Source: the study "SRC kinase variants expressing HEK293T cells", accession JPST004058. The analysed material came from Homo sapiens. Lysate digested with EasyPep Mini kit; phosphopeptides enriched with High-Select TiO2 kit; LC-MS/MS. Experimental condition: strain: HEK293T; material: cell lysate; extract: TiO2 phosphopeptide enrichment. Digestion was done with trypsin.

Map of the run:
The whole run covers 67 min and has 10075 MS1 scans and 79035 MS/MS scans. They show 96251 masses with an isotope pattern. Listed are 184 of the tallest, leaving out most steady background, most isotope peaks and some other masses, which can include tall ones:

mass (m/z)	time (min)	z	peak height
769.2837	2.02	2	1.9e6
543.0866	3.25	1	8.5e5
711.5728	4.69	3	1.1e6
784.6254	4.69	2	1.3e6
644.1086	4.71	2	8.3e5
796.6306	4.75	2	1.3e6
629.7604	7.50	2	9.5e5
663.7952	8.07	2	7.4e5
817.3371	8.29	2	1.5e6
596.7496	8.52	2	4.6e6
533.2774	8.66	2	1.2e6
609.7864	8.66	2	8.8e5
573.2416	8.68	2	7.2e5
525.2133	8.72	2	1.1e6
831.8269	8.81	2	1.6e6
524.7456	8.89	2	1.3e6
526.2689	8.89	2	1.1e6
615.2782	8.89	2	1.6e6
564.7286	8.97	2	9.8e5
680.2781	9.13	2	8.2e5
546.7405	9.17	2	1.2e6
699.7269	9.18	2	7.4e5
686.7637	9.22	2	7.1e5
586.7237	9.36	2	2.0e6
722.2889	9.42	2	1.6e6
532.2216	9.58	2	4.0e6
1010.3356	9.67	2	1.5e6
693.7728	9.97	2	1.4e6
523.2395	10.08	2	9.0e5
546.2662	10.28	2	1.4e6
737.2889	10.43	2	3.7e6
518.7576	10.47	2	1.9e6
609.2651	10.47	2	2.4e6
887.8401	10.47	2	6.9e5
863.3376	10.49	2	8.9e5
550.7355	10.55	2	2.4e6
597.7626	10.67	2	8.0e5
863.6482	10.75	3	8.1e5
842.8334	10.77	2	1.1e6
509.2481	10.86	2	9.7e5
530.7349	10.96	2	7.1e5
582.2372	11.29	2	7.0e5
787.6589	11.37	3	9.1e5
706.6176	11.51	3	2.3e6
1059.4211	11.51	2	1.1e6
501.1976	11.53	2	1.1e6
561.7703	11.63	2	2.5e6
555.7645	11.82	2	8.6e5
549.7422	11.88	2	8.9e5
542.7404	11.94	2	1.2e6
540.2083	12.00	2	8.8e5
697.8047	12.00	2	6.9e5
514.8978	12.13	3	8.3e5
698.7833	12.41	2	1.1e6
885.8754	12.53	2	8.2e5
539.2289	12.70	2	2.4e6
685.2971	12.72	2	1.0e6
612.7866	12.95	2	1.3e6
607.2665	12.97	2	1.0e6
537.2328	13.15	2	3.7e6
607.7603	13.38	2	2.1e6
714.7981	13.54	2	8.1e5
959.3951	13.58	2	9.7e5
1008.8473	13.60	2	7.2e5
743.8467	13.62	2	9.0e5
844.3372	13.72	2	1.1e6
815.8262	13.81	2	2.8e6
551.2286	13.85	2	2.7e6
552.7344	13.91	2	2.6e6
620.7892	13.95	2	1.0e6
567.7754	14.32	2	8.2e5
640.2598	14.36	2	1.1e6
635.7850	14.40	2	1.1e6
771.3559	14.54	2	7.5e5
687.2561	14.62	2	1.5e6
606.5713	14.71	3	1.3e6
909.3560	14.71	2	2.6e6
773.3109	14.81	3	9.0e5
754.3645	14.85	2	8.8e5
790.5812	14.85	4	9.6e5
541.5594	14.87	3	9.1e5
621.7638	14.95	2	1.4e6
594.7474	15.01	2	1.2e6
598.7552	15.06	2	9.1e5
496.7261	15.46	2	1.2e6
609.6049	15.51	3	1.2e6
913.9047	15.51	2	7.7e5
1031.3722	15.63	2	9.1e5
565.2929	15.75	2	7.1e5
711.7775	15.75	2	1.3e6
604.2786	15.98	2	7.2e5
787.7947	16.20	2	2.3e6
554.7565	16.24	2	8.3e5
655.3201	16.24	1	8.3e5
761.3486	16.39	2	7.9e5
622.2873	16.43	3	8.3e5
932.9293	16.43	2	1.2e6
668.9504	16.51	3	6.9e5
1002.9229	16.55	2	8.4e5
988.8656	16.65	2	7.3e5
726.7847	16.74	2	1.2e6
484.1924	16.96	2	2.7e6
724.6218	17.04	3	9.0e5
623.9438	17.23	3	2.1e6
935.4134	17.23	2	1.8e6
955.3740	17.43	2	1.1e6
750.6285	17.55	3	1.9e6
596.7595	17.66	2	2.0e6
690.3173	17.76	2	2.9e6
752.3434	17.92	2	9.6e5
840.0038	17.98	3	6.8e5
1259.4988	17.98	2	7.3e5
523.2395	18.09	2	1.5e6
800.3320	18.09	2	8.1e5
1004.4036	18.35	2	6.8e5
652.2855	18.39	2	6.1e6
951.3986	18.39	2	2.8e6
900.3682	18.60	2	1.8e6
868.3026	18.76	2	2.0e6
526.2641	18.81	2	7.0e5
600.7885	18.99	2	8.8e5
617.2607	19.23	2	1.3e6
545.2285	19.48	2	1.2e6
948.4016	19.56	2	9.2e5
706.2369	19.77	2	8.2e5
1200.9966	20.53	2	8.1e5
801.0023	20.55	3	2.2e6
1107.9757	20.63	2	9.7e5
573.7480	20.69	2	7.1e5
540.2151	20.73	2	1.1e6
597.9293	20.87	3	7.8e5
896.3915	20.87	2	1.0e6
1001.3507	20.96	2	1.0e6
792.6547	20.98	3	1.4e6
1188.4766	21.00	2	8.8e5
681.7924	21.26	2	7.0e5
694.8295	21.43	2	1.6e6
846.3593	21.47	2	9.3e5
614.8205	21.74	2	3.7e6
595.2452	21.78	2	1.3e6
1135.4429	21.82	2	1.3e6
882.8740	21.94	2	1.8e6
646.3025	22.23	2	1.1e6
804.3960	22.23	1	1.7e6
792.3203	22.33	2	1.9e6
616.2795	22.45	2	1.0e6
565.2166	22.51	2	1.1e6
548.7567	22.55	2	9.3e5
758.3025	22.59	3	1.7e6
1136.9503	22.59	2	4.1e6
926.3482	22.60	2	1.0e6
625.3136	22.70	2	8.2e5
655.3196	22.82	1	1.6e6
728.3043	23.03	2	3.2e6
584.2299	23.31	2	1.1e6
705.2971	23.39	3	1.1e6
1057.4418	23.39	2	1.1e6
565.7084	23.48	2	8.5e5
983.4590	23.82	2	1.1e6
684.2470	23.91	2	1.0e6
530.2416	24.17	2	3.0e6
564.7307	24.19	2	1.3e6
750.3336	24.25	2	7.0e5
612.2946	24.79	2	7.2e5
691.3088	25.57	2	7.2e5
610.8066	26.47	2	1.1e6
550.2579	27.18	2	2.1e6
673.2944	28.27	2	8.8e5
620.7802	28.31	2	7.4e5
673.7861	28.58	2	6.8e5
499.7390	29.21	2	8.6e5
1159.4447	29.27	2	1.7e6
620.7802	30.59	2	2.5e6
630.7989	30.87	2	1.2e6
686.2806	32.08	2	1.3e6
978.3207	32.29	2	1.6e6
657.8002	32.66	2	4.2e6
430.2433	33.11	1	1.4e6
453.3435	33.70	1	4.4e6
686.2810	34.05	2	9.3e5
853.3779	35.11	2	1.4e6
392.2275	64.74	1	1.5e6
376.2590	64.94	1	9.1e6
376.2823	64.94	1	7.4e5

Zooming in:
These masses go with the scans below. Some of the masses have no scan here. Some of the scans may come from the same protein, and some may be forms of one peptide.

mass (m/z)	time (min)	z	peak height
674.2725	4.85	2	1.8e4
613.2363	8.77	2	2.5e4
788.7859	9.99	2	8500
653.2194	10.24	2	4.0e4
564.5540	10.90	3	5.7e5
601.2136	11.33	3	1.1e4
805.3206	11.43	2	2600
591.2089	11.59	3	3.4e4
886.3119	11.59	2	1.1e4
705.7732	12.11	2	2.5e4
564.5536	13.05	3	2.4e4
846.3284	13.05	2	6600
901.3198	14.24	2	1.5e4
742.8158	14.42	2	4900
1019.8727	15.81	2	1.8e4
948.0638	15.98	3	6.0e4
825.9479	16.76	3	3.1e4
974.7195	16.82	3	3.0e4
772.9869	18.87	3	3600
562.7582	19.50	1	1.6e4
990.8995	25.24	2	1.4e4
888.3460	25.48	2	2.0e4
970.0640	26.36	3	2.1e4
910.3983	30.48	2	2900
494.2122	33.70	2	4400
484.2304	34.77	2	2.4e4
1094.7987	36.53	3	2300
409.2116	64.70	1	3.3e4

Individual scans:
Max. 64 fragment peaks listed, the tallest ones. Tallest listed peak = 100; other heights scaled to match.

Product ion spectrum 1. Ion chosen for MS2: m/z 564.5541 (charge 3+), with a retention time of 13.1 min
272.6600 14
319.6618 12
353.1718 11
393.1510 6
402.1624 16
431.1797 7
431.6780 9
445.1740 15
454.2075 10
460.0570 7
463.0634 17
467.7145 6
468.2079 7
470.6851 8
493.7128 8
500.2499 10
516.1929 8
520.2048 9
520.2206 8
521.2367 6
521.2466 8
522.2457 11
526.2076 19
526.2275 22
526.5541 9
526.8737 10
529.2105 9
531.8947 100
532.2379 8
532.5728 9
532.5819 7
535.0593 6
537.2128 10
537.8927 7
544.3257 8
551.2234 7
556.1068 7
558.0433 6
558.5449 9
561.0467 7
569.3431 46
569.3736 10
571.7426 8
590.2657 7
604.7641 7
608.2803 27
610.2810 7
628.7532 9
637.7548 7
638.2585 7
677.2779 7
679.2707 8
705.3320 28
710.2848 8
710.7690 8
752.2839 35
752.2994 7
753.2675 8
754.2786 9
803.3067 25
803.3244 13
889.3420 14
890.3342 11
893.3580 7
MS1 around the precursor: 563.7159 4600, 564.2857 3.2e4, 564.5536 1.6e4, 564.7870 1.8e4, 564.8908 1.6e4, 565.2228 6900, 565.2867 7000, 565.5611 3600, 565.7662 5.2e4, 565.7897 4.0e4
Fragment annotation: y7 (803.31), y7(2+) (402.16), y8(2+) +H (470.69), y12(2+) (710.77), y13(3+) +R (526.21), b6 (752.28), b7 +H (889.34), b7(2+) (445.17), b9(2+) +PS (537.21), y5-H3PO4 (521.25), y6-H3PO4 (608.28), y7-H3PO4 (705.33), y7-H3PO4(2+) (353.17), y7-H2O(2+) (393.15), b12-H3PO4(2+) (628.75), b13-H3PO4(2+) (710.28), parent-H3PO4(3+) (531.89), parent-H2O(3+) (558.54)
Ranking: {"DRDYSDHPSGGS[Phospho]YR": "probable, 95%"}
Source protein: RNA-binding motif protein, X chromosome (RBMX, P38159) (or a close relative)

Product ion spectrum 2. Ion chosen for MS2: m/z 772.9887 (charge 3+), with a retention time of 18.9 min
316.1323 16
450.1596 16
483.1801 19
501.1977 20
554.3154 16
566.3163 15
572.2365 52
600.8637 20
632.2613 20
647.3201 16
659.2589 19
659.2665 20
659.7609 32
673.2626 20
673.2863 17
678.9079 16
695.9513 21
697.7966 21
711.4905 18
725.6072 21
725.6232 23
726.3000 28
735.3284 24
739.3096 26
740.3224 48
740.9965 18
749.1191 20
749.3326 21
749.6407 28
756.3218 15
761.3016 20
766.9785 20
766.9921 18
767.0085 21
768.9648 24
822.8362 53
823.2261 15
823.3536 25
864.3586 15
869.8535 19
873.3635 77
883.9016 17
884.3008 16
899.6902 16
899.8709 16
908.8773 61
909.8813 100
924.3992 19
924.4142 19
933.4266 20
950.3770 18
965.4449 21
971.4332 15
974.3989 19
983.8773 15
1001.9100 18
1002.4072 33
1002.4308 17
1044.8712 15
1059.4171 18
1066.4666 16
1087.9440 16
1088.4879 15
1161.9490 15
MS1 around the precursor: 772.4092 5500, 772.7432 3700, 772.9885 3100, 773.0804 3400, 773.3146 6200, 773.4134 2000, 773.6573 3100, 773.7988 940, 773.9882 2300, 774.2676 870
Fragment annotation: y10(2+) (659.27), y13(2+) +TPE (822.84), y14(2+) +T (873.36), y15(2+) +A (908.88), y17(2+) +GE (1001.91), y18(2+) +D (1059.42), y19(2+) +G (1087.94), y19(3+) (725.62), b6 (501.20), b7 +A (572.24), b8 +T (673.29), y14-H2O(2+) (864.36), y15-H2O(2+) (899.87), y16-H3PO4(2+) (924.41), b6-H2O (483.18), b9-H2O (756.32), b19-H3PO4(2+) (974.40), parent-H3PO4(3+) (740.32), parent-H2O(3+) (766.98), y17(2+) iso1 (1002.41)
Ranking: {"AAGDGEATTPEERES[Phospho]PTVS[Phospho]PR": "possible, 60%", "AAGDGEATTPEERES[Phospho]PT[Phospho]VSPR": "unlikely, 15%", "AAGDGEATTPEERESPT[Phospho]VS[Phospho]PR": "unlikely, 10%", "another sequence or form": "unlikely, 15%"}
The peaks do not settle the modification site.
Source protein: Alpha-protein kinase 3 (ALPK3, Q96L96)

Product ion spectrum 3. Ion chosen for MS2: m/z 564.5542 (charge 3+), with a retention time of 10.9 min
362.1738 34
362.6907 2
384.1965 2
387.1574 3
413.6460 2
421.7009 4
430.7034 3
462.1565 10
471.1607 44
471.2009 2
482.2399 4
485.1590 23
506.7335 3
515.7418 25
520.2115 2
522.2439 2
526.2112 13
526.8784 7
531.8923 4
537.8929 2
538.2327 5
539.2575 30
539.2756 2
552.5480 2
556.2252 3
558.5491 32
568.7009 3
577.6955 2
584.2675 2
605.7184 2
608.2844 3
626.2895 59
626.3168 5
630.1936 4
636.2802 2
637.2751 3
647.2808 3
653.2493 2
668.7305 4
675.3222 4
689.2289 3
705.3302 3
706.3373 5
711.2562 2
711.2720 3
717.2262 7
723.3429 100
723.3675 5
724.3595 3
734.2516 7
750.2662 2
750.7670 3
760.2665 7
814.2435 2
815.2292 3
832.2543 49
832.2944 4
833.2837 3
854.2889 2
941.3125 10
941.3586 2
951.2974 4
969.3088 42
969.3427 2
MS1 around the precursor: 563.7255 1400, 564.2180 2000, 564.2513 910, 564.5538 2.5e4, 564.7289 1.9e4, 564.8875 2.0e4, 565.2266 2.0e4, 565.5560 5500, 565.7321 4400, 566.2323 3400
Fragment annotation: y4 (482.24), y5 +G (539.26), y6 +S (626.29), y7 +P (723.34), y7(2+) (362.17), y8(2+) +H (430.70), y11(2+) +Y[Phospho]SD (653.25), y13(3+) +RD (526.21), b3 +DRD (387.16), b4 +Y[Phospho] (630.19), b5 +S (717.23), b6 +D (832.25), b7 +H (969.31), b7(2+) (485.16), b10(2+) +PSG (605.72), y6-H2O (608.28), y7-H2O (705.33), y8-H2O(2+) (421.70), b6-H2O (814.24), b6-NH3 (815.23), b7-H2O (951.30), b12-H2O(2+) (668.73), b13-H2O(2+) (750.27), b13-NH3(2+) (750.77), a5 (689.23), a7 (941.31), parent-H3PO4(3+) (531.89), parent-H2O(3+) (558.55)
Ranking: {"DRDY[Phospho]SDHPSGGSYR": "confident, 99%"}
Source protein: RNA-binding motif protein, X chromosome (RBMX, P38159) (or a close relative)

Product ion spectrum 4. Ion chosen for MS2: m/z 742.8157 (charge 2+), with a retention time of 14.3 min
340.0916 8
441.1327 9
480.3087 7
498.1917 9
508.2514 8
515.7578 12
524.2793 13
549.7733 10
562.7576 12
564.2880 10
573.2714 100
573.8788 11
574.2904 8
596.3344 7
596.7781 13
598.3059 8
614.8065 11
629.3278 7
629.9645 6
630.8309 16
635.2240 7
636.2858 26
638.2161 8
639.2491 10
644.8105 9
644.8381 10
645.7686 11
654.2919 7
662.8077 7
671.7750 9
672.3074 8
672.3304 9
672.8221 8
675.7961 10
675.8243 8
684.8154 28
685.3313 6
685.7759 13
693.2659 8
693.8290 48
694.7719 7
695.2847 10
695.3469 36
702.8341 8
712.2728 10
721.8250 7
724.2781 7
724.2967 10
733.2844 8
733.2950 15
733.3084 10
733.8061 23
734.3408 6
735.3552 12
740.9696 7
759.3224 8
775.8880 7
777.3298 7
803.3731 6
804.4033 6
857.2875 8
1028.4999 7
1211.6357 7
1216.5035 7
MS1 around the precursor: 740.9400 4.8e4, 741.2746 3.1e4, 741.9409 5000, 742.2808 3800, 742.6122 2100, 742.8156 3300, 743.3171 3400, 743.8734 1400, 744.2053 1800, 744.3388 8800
Fragment annotation: y10(2+) (573.27), b3 +GTT[Phospho] (340.09), b7 (777.33), y10-H3PO4(2+) (524.28), b7-H2O (759.32), parent-H3PO4(2+) (693.83), parent-H2O(2+) (733.81)
Ranking: {"GTT[Phospho]PPRSPEAS[Phospho]PK": "unlikely, 25%", "GTT[Phospho]PPRS[Phospho]PEASPK": "unlikely, 25%", "GT[Phospho]TPPRSPEAS[Phospho]PK": "unlikely, 5%", "GT[Phospho]TPPRS[Phospho]PEASPK": "unlikely, 5%", "another sequence or form": "possible, 40%"}
The peaks do not settle the modification site.
Source protein: Junctophilin-1 (JPH1, Q9HDC5), if the peptide is right

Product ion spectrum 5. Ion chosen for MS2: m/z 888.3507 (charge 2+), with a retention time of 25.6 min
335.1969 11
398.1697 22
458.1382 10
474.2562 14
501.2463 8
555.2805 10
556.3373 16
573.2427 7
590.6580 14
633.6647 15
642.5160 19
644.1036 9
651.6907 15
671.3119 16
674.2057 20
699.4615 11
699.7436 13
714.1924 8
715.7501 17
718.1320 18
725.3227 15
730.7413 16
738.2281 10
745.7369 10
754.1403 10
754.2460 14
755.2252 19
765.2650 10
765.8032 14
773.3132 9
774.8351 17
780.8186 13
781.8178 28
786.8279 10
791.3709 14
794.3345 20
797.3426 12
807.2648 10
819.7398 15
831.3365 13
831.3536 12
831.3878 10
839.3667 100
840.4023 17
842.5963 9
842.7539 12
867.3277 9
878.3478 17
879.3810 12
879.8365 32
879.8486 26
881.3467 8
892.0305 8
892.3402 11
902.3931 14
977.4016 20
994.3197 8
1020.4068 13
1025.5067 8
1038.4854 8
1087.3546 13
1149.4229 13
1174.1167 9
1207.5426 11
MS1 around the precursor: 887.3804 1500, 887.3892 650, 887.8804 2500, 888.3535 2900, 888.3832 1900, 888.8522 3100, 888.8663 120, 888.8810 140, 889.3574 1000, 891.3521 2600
Fragment annotation: y3 +STK (335.20), y5 +GY (555.28), y9 (1038.49), b3 +DVY[Phospho] (458.14), b5 +LS[Phospho] (738.23), parent-H3PO4(2+) (839.37), parent-NH3(2+) (879.84)
Ranking: {"DVY[Phospho]LS[Phospho]PRDDGYSTK": "probable, 90%"}
Source protein: RNA-binding motif protein, X chromosome (RBMX, P38159) (or a close relative)

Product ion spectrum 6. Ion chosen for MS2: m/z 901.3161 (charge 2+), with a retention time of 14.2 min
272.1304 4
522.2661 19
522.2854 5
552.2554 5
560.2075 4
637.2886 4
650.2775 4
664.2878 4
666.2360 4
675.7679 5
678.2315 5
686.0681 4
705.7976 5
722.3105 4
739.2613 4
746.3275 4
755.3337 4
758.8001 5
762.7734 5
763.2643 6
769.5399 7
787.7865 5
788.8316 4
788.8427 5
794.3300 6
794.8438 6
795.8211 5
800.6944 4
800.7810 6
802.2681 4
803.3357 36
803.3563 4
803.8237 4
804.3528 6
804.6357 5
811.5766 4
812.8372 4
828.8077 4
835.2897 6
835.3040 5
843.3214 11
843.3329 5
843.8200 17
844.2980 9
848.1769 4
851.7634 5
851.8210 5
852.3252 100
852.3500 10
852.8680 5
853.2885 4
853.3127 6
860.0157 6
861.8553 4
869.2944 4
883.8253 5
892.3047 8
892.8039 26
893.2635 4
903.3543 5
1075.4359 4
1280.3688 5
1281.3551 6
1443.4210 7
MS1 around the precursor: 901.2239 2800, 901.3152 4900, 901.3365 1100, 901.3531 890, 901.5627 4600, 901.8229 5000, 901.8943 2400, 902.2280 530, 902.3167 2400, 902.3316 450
Fragment annotation: y4 (522.27), y5 +D (637.29), y8 +S[Phospho]RD (1075.44), b5 (560.21), b10 (1280.37), b11 +Y (1443.42), y13-NH3(2+) (835.29), parent-H3PO4(2+) (852.33), parent-H2O(2+) (892.30), parent-NH3(2+) (892.80)
Ranking: {"DYGHSS[Phospho]S[Phospho]RDDYPSR": "possible, 45%", "DY[Phospho]GHSSS[Phospho]RDDYPSR": "unlikely, 15%", "DY[Phospho]GHS[Phospho]SSRDDYPSR": "unlikely, 10%", "DY[Phospho]GHSS[Phospho]SRDDYPSR": "unlikely, 10%", "another sequence or form": "unlikely, 20%"}
The peaks do not settle the modification site.
Source protein: RNA-binding motif protein, X chromosome (RBMX, P38159) (or a close relative), if the peptide is right

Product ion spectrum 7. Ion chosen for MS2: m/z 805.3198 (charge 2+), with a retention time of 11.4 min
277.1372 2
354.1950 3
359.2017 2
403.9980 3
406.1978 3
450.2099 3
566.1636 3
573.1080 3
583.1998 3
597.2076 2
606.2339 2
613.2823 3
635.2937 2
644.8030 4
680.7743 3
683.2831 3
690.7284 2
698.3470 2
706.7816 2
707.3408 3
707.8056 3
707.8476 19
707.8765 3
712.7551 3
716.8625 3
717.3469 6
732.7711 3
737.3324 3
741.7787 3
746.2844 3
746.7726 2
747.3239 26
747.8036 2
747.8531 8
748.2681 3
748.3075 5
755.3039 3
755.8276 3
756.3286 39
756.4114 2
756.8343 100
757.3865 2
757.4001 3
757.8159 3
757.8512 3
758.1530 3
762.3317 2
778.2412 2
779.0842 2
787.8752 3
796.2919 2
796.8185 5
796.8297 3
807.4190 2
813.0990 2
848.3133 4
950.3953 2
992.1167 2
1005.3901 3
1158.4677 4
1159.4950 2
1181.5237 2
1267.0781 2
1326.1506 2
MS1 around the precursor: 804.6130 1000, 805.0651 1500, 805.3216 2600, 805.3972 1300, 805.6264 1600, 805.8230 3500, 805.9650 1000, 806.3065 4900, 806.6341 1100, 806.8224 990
Fragment annotation: y4 (406.20), y8 (848.31), y12 (1158.47), b6 (606.23), b8 +GV (762.33), b10 +ST (950.40), b4-H3PO4 (354.20), b15-H3PO4(2+) (683.28), parent-H3PO4(2+) (756.33), parent-NH3(2+) (796.82)
Ranking: {"GRAS[Phospho]PGGVSTSS[Phospho]SDGK": "unlikely, 30%", "GRAS[Phospho]PGGVSTS[Phospho]SSDGK": "unlikely, 20%", "GRAS[Phospho]PGGVSTSSS[Phospho]DGK": "unlikely, 20%", "GRAS[Phospho]PGGVS[Phospho]TSSSDGK": "unlikely, 15%", "another sequence or form": "unlikely, 15%"}
The peaks do not settle the modification site.
Source protein: Atrophin-1 (ATN1, P54259)

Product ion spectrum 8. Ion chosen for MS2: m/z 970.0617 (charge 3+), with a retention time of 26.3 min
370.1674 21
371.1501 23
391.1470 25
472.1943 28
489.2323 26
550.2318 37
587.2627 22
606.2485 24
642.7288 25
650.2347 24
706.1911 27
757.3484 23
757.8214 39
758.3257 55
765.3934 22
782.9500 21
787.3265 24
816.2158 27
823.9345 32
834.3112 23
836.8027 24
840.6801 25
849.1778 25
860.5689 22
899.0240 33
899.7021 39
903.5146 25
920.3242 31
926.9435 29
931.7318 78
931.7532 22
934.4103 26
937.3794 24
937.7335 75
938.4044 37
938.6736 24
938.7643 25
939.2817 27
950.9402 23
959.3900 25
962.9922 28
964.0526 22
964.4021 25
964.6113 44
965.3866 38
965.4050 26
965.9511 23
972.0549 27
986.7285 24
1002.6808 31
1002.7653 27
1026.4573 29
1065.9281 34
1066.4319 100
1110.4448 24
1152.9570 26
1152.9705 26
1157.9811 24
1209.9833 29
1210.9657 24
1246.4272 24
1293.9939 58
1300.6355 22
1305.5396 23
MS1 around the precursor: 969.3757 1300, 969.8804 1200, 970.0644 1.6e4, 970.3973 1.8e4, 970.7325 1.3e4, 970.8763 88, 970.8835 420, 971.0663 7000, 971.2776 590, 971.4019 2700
Fragment annotation: y18(2+) (1065.93), y20(2+) +SS (1152.96), y21(2+) +N (1209.98), b22(2+) (1152.97), b24(2+) +S[Phospho]D (1293.99), b4-H2O (371.15), parent-H2O(3+) (964.05)
Ranking: {"VDSSTNSSPSPQQSESLS[Phospho]PAHTS[Phospho]DFR": "unlikely, 15%", "VDSSTNSSPSPQQSES[Phospho]LS[Phospho]PAHTSDFR": "unlikely, 10%", "VDSSTNSSPS[Phospho]PQQSESLS[Phospho]PAHTSDFR": "unlikely, 5%", "VDSSTNSSPSPQQS[Phospho]ESLS[Phospho]PAHTSDFR": "unlikely, 5%", "another sequence or form": "likely, 65%"}
The peaks do not settle the modification site.
Source protein: B-cell CLL/lymphoma 7 protein family member B (BCL7B, Q9BQE9), if the peptide is right

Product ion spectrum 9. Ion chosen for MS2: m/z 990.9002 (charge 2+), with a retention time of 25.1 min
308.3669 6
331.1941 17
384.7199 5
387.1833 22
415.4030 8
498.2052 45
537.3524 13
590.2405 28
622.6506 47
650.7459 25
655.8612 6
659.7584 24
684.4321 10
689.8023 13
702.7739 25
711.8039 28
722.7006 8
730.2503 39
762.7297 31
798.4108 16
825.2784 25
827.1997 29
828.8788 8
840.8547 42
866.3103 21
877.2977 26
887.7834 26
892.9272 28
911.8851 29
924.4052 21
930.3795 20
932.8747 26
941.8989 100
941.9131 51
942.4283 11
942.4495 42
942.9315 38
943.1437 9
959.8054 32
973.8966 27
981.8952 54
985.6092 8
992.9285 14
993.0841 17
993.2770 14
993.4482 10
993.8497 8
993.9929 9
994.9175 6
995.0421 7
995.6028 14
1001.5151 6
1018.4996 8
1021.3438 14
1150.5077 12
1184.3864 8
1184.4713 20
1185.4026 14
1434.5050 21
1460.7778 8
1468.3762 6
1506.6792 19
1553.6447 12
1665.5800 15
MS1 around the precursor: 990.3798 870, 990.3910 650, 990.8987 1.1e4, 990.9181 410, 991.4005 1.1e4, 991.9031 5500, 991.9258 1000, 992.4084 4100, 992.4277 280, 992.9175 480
Fragment annotation: b3 +TTK (331.19), b4 +S[Phospho] (498.21), b7 +PS[Phospho]D (877.30), b9 +SG (1021.34), b10 +Y (1184.39), b12 +SY (1434.51), y8-H2O (942.45), y15-H3PO4(2+) (840.85), parent-H3PO4(2+) (941.91), parent-H2O(2+) (981.90)
Ranking: {"TTKS[Phospho]PS[Phospho]DSGYSYETIGK": "possible, 45%", "TTKS[Phospho]PSDS[Phospho]GYSYETIGK": "unlikely, 20%", "TTKS[Phospho]PSDSGY[Phospho]SYETIGK": "unlikely, 15%", "another sequence or form": "unlikely, 20%"}
The peaks do not settle the modification site.
Source protein: Microtubule-associated protein 1B (MAP1B, P46821), if the peptide is right

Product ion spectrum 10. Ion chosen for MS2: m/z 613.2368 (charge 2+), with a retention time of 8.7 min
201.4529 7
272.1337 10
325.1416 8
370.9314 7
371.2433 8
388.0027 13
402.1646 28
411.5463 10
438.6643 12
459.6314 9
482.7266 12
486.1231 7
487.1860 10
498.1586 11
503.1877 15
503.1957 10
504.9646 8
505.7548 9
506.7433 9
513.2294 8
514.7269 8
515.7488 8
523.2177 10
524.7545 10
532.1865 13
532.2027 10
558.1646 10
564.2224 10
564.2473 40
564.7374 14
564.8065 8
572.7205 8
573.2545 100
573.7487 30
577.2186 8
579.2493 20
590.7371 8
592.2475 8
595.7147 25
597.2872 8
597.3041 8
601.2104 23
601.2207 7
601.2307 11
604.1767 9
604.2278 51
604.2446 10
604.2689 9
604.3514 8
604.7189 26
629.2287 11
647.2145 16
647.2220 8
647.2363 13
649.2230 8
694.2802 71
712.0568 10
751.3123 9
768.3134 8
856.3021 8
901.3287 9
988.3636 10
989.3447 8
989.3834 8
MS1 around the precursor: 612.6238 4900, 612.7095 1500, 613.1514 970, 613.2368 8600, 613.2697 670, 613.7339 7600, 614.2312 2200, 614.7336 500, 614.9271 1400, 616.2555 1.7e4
Fragment annotation: y4 (532.19), y5 +D (647.22), y6(2+) +R (402.16), y8(2+) +SD (503.20), b5 (579.25), b6 +D (694.28), b7 +G (751.31), y7-NH3 (901.33), y8-NH3 (988.36), parent-H3PO4(2+) (564.25), parent-H2O(2+) (604.23), parent-NH3(2+) (604.72)
Ranking: {"GYSDRDGY[Phospho]GR": "confident, 99%"}
Source protein: RNA-binding motif protein, X chromosome (RBMX, P38159)

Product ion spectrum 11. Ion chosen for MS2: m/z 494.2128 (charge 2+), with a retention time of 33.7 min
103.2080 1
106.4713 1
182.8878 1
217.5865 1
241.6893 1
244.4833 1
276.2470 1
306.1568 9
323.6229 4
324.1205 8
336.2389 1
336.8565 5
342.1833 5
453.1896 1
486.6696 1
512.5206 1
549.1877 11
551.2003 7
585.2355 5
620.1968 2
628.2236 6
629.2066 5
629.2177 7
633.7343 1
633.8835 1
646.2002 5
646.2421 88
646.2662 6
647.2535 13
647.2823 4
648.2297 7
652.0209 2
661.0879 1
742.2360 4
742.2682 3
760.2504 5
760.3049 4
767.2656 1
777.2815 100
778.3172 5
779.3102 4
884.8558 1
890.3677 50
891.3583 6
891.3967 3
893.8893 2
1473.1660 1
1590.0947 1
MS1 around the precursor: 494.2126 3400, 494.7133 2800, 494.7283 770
Fragment annotation: y2 +MR (306.16), y3 +Y[Phospho] (549.19), y4 +P (646.24), y4(2+) (323.62), y5 +M (777.28), y6 +L (890.37), b3 +PLM (342.18), y4-NH3 (629.22), y5-NH3 (760.25)
Ranking: {"PLMPY[Phospho]MR": "confident, 99%"}
Source protein: SWI/SNF-related matrix-associated actin-dependent regulator of chromatin subfamily E member 1 (SMARCE1, Q969G3)

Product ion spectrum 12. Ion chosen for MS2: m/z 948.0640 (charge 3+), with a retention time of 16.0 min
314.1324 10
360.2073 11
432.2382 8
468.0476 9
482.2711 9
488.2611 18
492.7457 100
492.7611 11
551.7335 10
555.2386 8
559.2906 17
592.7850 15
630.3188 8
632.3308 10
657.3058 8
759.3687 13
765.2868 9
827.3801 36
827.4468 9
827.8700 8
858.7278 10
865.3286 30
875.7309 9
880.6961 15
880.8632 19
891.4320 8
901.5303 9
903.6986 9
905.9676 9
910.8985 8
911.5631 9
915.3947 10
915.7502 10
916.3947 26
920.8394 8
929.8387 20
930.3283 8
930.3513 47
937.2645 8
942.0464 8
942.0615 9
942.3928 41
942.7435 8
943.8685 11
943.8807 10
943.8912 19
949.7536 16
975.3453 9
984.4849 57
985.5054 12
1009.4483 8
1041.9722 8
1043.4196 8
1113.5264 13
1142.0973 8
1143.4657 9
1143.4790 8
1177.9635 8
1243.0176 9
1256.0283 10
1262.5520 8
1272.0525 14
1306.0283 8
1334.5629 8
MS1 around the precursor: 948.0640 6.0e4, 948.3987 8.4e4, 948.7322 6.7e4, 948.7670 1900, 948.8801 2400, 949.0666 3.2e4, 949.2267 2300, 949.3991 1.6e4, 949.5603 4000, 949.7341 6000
Fragment annotation: y5 (488.26), y6 +A (559.29), y8 +EA (759.37), y10 +PQ (984.48), y10(2+) (492.75), y11 +E (1113.53), y12(2+) +A (592.79), y13(2+) +E (657.31), y16(2+) +PDQ (827.38), y17(2+) +K (891.43), y24(2+) (1256.03), y25(3+) +E (880.70), b14(2+) (765.29), b16(2+) +EA (865.33), b17(2+) +E (929.84), b22(2+) (1177.96), b25(2+) +GAQ (1306.03), b3-H2O (314.13), b17-H3PO4(2+) (880.86), b17-H2O(2+) (920.84), parent-H3PO4(3+) (915.39), parent-H2O(3+) (942.06), parent-NH3(3+) (942.39)
Ranking: {"TTESGS[Phospho]DSESKPDQEAEPQEAAGAQGR": "unlikely, 30%", "TTESGSDS[Phospho]ESKPDQEAEPQEAAGAQGR": "unlikely, 20%", "TTES[Phospho]GSDSESKPDQEAEPQEAAGAQGR": "unlikely, 15%", "T[Phospho]TESGSDSESKPDQEAEPQEAAGAQGR": "unlikely, 10%", "another sequence or form": "unlikely, 25%"}
The peaks do not settle the modification site.
Source protein: Band 4.1-like protein 3 (EPB41L3, Q9Y2J2), if the peptide is right

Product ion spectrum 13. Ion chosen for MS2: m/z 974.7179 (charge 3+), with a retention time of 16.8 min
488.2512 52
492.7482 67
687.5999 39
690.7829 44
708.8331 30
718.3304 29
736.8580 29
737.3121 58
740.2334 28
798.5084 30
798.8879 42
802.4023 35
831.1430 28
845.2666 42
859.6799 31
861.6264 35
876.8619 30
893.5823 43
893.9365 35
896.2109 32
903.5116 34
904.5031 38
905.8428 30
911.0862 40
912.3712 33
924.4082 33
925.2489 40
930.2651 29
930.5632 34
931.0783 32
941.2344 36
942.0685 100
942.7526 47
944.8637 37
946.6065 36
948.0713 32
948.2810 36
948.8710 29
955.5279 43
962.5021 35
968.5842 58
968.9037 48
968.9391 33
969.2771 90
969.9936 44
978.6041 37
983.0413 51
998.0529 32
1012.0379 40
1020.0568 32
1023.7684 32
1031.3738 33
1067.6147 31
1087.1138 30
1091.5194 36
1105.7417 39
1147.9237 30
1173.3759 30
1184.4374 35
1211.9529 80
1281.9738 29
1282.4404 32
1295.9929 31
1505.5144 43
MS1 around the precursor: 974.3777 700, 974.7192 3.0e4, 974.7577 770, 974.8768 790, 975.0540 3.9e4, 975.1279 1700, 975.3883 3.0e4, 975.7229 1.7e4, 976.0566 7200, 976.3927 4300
Fragment annotation: y5 (488.25), y10(2+) (492.75), y24(2+) (1295.99), b8 (845.27), b24(2+) (1281.97), parent-H3PO4(3+) (942.07)
Ranking: {"TTESGS[Phospho]DSES[Phospho]KPDQEAEPQEAAGAQGR": "unlikely, 10%", "TTESGS[Phospho]DS[Phospho]ESKPDQEAEPQEAAGAQGR": "unlikely, 10%", "TTESGSDS[Phospho]ES[Phospho]KPDQEAEPQEAAGAQGR": "unlikely, 10%", "TTES[Phospho]GSDS[Phospho]ESKPDQEAEPQEAAGAQGR": "unlikely, 5%", "another sequence or form": "likely, 65%"}
The peaks do not settle the modification site.
Source protein: Band 4.1-like protein 3 (EPB41L3, Q9Y2J2), if the peptide is right

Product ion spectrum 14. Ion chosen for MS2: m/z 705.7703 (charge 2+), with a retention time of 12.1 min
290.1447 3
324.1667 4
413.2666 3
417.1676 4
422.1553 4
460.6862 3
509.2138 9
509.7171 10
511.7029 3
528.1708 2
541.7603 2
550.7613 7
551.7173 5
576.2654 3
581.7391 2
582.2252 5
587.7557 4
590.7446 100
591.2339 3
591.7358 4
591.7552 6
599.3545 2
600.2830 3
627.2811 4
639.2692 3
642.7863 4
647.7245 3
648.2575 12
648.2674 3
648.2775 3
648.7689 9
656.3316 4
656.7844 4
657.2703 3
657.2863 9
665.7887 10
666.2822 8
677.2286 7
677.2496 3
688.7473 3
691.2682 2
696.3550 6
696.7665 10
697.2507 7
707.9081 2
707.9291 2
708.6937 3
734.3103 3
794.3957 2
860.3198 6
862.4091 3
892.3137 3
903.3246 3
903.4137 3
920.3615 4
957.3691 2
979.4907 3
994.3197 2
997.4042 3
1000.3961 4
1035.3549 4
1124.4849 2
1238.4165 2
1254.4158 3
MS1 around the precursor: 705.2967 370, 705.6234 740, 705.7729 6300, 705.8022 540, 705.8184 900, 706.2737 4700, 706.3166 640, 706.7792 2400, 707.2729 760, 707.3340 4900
Fragment annotation: y2 +DR (290.14), y5 +GY[Phospho]S (677.23), y6(2+) +R (417.17), y7 +S (920.36), y7(2+) (460.69), y8(2+) +P (509.21), y9(2+) +Y (590.74), y10(2+) +D (648.26), b6 (734.31), y7-NH3 (903.32), y8-NH3 (1000.40), y9-H2O(2+) (581.74), y9-NH3(2+) (582.23), parent-H3PO4(2+) (656.78), parent-H2O(2+) (696.77), parent-NH3(2+) (697.25), y8(2+) iso1 (509.72)
Ranking: {"DDYPSRGY[Phospho]SDR": "probable, 90%", "DDYPSRGYS[Phospho]DR": "unlikely, 5%"}
The peaks do not settle the modification site.
Source protein: RNA-binding motif protein, X chromosome (RBMX, P38159)

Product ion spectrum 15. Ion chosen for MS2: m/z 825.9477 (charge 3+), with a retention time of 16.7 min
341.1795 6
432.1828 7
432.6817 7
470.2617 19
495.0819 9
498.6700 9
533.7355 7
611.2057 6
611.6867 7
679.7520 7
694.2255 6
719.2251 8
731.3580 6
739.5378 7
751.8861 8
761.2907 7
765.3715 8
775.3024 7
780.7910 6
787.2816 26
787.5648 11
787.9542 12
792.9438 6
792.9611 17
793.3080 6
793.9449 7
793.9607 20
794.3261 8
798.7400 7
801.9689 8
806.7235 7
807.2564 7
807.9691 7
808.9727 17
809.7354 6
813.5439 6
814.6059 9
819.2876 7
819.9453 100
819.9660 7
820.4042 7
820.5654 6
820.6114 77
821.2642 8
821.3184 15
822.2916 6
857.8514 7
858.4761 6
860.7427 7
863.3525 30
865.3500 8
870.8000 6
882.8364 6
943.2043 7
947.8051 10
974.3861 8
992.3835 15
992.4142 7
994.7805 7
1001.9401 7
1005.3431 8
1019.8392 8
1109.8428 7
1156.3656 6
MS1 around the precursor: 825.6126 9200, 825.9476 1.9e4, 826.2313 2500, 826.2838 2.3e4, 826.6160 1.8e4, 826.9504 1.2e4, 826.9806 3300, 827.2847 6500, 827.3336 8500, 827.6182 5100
Fragment annotation: none
Ranking: no confident match

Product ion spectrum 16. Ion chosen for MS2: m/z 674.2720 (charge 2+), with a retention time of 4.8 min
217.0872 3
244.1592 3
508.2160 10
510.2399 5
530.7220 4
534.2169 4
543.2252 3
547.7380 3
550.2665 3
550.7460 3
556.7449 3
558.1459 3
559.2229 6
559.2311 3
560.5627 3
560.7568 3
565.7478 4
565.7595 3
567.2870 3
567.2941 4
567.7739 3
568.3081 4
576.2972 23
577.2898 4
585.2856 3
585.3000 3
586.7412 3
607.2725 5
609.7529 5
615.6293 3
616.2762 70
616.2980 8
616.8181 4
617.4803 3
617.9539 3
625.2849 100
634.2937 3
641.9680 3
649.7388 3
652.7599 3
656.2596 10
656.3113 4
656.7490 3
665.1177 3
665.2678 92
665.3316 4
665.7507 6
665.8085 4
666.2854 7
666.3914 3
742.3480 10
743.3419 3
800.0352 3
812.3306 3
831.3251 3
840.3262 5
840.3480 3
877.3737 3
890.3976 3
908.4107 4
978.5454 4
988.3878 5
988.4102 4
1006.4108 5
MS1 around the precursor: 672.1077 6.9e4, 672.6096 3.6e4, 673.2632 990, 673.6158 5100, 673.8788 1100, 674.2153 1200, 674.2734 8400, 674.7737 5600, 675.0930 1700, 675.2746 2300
Fragment annotation: y4 (508.22), y6 +RS[Phospho] (831.33), y8(2+) +QT (530.72), y9(2+) +G (559.22), y10(2+) +T (609.75), b7 (840.33), y9-H3PO4(2+) (510.24), y10-H3PO4(2+) (560.76), b6-NH3 (656.31), b7-H3PO4 (742.35), b9-H3PO4 (1006.41), a7 (812.33), parent-H3PO4(2+) (625.28), parent-H2O(2+) (665.27), parent-NH3(2+) (665.75)
Ranking: {"ETGQTRS[Phospho]PS[Phospho]PK": "probable, 90%", "ETGQT[Phospho]RSPS[Phospho]PK": "unlikely, 5%"}
The peaks do not settle the modification site.
Source protein: Pre-mRNA-splicing factor CWC25 homolog (CWC25, Q9NXE8)

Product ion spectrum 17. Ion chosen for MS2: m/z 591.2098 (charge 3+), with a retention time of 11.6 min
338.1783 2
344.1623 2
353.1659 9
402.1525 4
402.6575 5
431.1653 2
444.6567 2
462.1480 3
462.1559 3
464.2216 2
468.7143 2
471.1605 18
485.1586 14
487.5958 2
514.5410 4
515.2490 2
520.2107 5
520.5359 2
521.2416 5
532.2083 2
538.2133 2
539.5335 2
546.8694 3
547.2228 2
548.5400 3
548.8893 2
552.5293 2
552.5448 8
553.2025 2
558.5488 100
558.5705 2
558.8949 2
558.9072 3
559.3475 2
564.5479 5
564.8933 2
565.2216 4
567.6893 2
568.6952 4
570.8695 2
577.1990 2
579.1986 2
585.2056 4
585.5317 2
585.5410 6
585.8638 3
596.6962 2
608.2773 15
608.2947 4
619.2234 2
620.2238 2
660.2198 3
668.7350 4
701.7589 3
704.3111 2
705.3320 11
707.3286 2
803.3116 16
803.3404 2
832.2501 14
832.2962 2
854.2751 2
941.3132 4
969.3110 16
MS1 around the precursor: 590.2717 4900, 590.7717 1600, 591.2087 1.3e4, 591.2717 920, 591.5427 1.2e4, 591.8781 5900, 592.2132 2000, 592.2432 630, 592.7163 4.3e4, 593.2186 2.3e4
Relative to scan 3, the neutral mass is about 79.97 Da heavier. The peaks in common include that scan's b6, b7 and b7(2+). Moved by the same mass, divided by the ion's charge: that scan's y5 to 619.22, y7 to 803.31, y7(2+) to 402.15.
Fragment annotation: y2 +YR (338.18), y5 +GGS[Phospho] (619.22), y7 +PS (803.31), y7(2+) (402.15), b6 (832.25), b7 +H (969.31), b7(2+) (485.16), b9(2+) +PS (577.20), y4-H3PO4 (464.22), y5-H3PO4 (521.24), y6-H3PO4 (608.28), y7-H3PO4 (705.33), y7-H3PO4(2+) (353.17), y12-H3PO4(2+) (701.76), b9-NH3(2+) (568.70), b12-H3PO4(2+) (668.74), a7 (941.31), parent-H3PO4(3+) (558.55), parent-H2O(3+) (585.21), parent-NH3(3+) (585.53), parent-H2O(3+) iso1 (585.54), parent-NH3(3+) iso1 (585.86)
Ranking: {"DRDY[Phospho]SDHPSGGS[Phospho]YR": "confident, 98%"}
Source protein: RNA-binding motif protein, X chromosome (RBMX, P38159) (or a close relative)

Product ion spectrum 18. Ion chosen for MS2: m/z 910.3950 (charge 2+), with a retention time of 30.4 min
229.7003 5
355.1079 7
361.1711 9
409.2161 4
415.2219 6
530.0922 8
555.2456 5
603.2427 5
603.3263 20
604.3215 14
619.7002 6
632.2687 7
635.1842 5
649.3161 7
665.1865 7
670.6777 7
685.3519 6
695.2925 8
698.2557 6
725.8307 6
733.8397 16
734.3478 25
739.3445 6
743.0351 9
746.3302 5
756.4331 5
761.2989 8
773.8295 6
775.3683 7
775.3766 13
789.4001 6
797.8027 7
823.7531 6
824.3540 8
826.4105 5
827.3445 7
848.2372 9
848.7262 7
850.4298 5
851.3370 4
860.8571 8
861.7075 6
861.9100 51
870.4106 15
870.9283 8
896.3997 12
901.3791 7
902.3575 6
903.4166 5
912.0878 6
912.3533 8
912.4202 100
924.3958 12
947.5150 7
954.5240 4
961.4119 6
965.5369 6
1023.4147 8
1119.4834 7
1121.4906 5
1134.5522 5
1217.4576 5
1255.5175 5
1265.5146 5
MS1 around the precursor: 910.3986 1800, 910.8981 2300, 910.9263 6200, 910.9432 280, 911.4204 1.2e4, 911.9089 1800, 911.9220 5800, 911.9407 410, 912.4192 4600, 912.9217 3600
Fragment annotation: y3 +SFR (409.22), y5 +PP (603.33), y7 +GS[Phospho] (827.34), y8 +P (924.40), y13(2+) (773.83), y14(2+) +T (824.35), b8 (896.40), b11 +PGS[Phospho] (1217.46), y8-H3PO4 (826.41), y9-H3PO4 (954.52), y14-H3PO4(2+) (775.37), b11-H3PO4 (1119.48), parent-H2O(2+) (901.38)
Ranking: {"TATPPGY[Phospho]KPGS[Phospho]PPSFR": "likely, 75%", "TAT[Phospho]PPGYKPGS[Phospho]PPSFR": "unlikely, 10%"}
The peaks do not settle the modification site.
Source protein: Atrophin-1 (ATN1, P54259)

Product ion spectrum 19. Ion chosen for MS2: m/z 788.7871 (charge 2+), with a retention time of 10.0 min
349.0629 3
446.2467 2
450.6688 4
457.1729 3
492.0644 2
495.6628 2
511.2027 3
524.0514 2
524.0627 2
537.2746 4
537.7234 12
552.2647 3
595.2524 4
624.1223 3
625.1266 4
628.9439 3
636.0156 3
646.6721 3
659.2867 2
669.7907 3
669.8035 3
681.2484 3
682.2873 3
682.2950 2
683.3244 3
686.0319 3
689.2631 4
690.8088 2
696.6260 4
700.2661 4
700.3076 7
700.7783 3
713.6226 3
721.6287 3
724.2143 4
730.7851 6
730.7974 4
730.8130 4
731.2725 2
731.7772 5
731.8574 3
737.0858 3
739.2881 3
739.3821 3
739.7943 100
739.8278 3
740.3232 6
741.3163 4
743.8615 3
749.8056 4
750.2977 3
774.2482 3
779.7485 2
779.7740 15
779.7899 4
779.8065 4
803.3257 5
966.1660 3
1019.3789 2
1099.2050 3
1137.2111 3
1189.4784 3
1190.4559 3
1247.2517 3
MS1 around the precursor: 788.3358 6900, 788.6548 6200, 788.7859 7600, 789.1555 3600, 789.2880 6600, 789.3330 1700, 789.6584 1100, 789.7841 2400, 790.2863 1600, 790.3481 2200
Fragment annotation: y3 +RDR (446.25), y6 +GY[Phospho]G (803.33), y8(2+) +RD (537.72), y9 +D (1189.48), y9(2+) (595.25), b6 (774.25), y7-H2O(2+) (450.67), parent-H3PO4(2+) (739.79), parent-H2O(2+) (779.77)
Ranking: {"GY[Phospho]SDRDGY[Phospho]GRDR": "possible, 60%", "GYS[Phospho]DRDGY[Phospho]GRDR": "unlikely, 30%"}
The peaks do not settle the modification site.
Source protein: RNA-binding motif protein, X chromosome (RBMX, P38159)

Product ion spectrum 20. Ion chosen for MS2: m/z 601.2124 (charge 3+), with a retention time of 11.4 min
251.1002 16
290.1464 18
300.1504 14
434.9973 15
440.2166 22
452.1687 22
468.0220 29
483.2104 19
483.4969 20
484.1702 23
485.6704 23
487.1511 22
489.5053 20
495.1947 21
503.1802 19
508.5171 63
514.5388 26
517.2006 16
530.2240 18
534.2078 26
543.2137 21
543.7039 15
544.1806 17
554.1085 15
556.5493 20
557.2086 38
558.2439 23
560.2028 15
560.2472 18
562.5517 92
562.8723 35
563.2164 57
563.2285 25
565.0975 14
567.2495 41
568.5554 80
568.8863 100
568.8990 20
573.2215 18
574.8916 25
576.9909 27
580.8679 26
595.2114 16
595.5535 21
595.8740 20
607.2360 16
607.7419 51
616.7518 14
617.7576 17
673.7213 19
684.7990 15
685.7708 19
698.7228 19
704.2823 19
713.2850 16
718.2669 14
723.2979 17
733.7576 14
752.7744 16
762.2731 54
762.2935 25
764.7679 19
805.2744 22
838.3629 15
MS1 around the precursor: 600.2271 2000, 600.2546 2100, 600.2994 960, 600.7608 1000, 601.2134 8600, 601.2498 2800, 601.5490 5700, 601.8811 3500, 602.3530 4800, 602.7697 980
Fragment annotation: y11(2+) (733.76), y11(3+) (489.51), y12(2+) +G (762.27), y12(3+) (508.52), y13(3+) +Y (562.87), b5 (560.20), y12-H3PO4(2+) (713.29), b11-NH3(2+) (673.72), a2 (251.10), parent-H3PO4(3+) (568.56), parent-H2O(3+) (595.21), parent-H3PO4(3+) iso1 (568.89)
Ranking: {"DYGHSSSRDDY[Phospho]PS[Phospho]R": "unlikely, 35%", "DYGHS[Phospho]SSRDDY[Phospho]PSR": "unlikely, 5%", "another sequence or form": "possible, 60%"}
The peaks do not settle the modification site.
Source protein: RNA-binding motif protein, X chromosome (RBMX, P38159) (or a close relative), if the peptide is right

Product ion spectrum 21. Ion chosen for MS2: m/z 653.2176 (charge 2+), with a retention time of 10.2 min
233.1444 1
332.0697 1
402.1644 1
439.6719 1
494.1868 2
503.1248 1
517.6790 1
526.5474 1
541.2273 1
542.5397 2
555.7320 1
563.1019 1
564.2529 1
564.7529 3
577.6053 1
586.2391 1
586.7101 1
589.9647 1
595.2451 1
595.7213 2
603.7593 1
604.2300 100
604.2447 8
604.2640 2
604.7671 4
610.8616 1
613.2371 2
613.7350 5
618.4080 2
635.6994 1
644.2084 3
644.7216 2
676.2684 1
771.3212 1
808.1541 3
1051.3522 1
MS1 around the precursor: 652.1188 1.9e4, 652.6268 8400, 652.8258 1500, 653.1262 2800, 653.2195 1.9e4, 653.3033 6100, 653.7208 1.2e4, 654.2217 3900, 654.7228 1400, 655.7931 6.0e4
Fragment annotation: y6(2+) (402.16), b4 (503.12), y8-H3PO4(2+) (494.19), b6-H3PO4 (676.27), parent-H3PO4(2+) (604.23), parent-H2O(2+) (644.21)
Ranking: {"GYS[Phospho]DRDGY[Phospho]GR": "probable, 90%"}
Source protein: RNA-binding motif protein, X chromosome (RBMX, P38159)

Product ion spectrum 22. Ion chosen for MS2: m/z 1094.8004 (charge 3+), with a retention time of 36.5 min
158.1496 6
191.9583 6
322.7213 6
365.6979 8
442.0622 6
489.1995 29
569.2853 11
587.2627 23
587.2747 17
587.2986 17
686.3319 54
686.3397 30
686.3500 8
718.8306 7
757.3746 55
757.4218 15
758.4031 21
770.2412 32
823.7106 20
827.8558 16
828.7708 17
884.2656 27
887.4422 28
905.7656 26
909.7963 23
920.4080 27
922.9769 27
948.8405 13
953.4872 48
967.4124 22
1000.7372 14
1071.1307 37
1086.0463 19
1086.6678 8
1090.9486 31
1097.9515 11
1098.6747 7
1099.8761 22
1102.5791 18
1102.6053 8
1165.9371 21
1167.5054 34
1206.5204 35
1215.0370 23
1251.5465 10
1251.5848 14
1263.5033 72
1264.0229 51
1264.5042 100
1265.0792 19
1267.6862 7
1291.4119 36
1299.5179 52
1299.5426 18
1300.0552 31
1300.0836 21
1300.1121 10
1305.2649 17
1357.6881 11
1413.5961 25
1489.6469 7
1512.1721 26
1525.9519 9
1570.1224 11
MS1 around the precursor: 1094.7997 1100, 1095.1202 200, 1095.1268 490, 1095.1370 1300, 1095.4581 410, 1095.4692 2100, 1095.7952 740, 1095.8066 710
Fragment annotation: y21(2+) (1263.50), b6 (587.26), b7 +V (686.33), b8 +A (757.37), b10 +PV (953.49)
Ranking: {"VSAEAEVAPVS[Phospho]PEVTQEVVEEHC[Carbamidomethyl]AS[Phospho]PEDK": "possible, 45%", "VSAEAEVAPVSPEVT[Phospho]QEVVEEHC[Carbamidomethyl]AS[Phospho]PEDK": "unlikely, 15%", "another sequence or form": "possible, 40%"}
The peaks do not settle the modification site.
Source protein: Microtubule-associated protein 1B (MAP1B, P46821), if the peptide is right

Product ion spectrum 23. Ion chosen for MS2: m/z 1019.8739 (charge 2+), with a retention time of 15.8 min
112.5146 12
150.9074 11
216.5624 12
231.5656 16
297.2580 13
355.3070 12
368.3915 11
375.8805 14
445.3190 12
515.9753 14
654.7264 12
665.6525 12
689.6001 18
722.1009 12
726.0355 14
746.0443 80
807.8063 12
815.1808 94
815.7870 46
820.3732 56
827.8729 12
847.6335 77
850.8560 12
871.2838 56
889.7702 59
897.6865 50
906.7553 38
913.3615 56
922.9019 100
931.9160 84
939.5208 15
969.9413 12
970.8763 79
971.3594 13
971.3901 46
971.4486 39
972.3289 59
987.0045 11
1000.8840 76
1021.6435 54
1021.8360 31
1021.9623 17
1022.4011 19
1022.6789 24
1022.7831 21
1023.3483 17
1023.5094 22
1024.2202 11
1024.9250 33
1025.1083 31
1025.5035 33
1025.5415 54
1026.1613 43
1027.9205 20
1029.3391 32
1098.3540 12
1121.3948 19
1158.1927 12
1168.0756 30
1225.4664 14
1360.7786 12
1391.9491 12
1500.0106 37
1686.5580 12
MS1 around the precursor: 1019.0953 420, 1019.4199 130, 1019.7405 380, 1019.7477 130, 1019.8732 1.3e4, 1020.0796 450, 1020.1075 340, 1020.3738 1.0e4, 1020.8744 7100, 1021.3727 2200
Fragment annotation: y10 (1225.47), b7 (871.28), b9 +YS (1121.39), parent-H3PO4(2+) (970.88)
Ranking: {"DDY[Phospho]PSRGYSDRDGY[Phospho]GR": "unlikely, 25%", "DDY[Phospho]PSRGYS[Phospho]DRDGYGR": "unlikely, 15%", "DDYPS[Phospho]RGYSDRDGY[Phospho]GR": "unlikely, 10%", "DDYPSRGYS[Phospho]DRDGY[Phospho]GR": "unlikely, 5%", "another sequence or form": "possible, 45%"}
The peaks do not settle the modification site.
Source protein: RNA-binding motif protein, X chromosome (RBMX, P38159), if the peptide is right

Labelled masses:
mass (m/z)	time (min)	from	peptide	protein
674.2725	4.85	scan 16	ETGQTRS[Phospho]PS[Phospho]PK (site uncertain)	CWC25
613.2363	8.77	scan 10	GYSDRDGY[Phospho]GR	RBMX
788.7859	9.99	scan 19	GY[Phospho]SDRDGY[Phospho]GRDR (site uncertain)	RBMX
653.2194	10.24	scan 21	GYS[Phospho]DRDGY[Phospho]GR	RBMX
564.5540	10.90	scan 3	DRDY[Phospho]SDHPSGGSYR	RBMX (or a close relative)
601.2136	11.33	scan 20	DYGHSSSRDDY[Phospho]PS[Phospho]R (only a guess)	RBMX (or a close relative), if the peptide is right
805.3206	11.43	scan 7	GRAS[Phospho]PGGVSTSS[Phospho]SDGK (site uncertain)	ATN1
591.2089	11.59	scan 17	DRDY[Phospho]SDHPSGGS[Phospho]YR	RBMX (or a close relative)
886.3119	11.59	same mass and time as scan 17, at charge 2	DRDY[Phospho]SDHPSGGS[Phospho]YR	RBMX (or a close relative)
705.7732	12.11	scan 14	DDYPSRGY[Phospho]SDR (site uncertain)	RBMX
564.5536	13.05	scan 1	DRDYSDHPSGGS[Phospho]YR	RBMX (or a close relative)
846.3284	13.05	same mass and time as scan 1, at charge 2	DRDYSDHPSGGS[Phospho]YR	RBMX (or a close relative)
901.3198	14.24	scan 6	DYGHSS[Phospho]S[Phospho]RDDYPSR (only a guess)	RBMX (or a close relative), if the peptide is right
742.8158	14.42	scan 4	GTT[Phospho]PPRSPEAS[Phospho]PK (only a guess)	JPH1, if the peptide is right
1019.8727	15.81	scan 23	DDY[Phospho]PSRGYSDRDGY[Phospho]GR (only a guess)	RBMX, if the peptide is right
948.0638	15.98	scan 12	TTESGS[Phospho]DSESKPDQEAEPQEAAGAQGR (only a guess)	EPB41L3, if the peptide is right
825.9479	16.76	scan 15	unassigned	-
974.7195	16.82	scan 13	TTESGS[Phospho]DSES[Phospho]KPDQEAEPQEAAGAQGR (only a guess)	EPB41L3, if the peptide is right
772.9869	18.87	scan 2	AAGDGEATTPEERES[Phospho]PTVS[Phospho]PR (site uncertain)	ALPK3
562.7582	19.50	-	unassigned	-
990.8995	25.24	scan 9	TTKS[Phospho]PS[Phospho]DSGYSYETIGK (only a guess)	MAP1B, if the peptide is right
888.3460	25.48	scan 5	DVY[Phospho]LS[Phospho]PRDDGYSTK	RBMX (or a close relative)
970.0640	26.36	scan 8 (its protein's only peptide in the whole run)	VDSSTNSSPSPQQSESLS[Phospho]PAHTS[Phospho]DFR (only a guess)	BCL7B, if the peptide is right (rests on one peptide)
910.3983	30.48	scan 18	TATPPGY[Phospho]KPGS[Phospho]PPSFR (site uncertain)	ATN1
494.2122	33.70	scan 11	PLMPY[Phospho]MR	SMARCE1
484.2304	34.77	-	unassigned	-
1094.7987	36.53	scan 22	VSAEAEVAPVS[Phospho]PEVTQEVVEEHC[Carbamidomethyl]AS[Phospho]PEDK (only a guess)	MAP1B, if the peptide is right
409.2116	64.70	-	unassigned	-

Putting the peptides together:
- Scans 1, 3, 5, 10, 14, 17, 19 and 21: 5 peptides of RNA-binding motif protein, X chromosome (RBMX, P38159). These scans cover residues 204-217 and 253-282 of its 391 residues. 2 of the peptides could also come from a close relative. Scans 6, 20 and 23 may belong here too.
- Scans 7 and 18: 2 peptides of Atrophin-1 (ATN1, P54259). These scans cover residues 31-46 and 651-666 of its 1190 residues.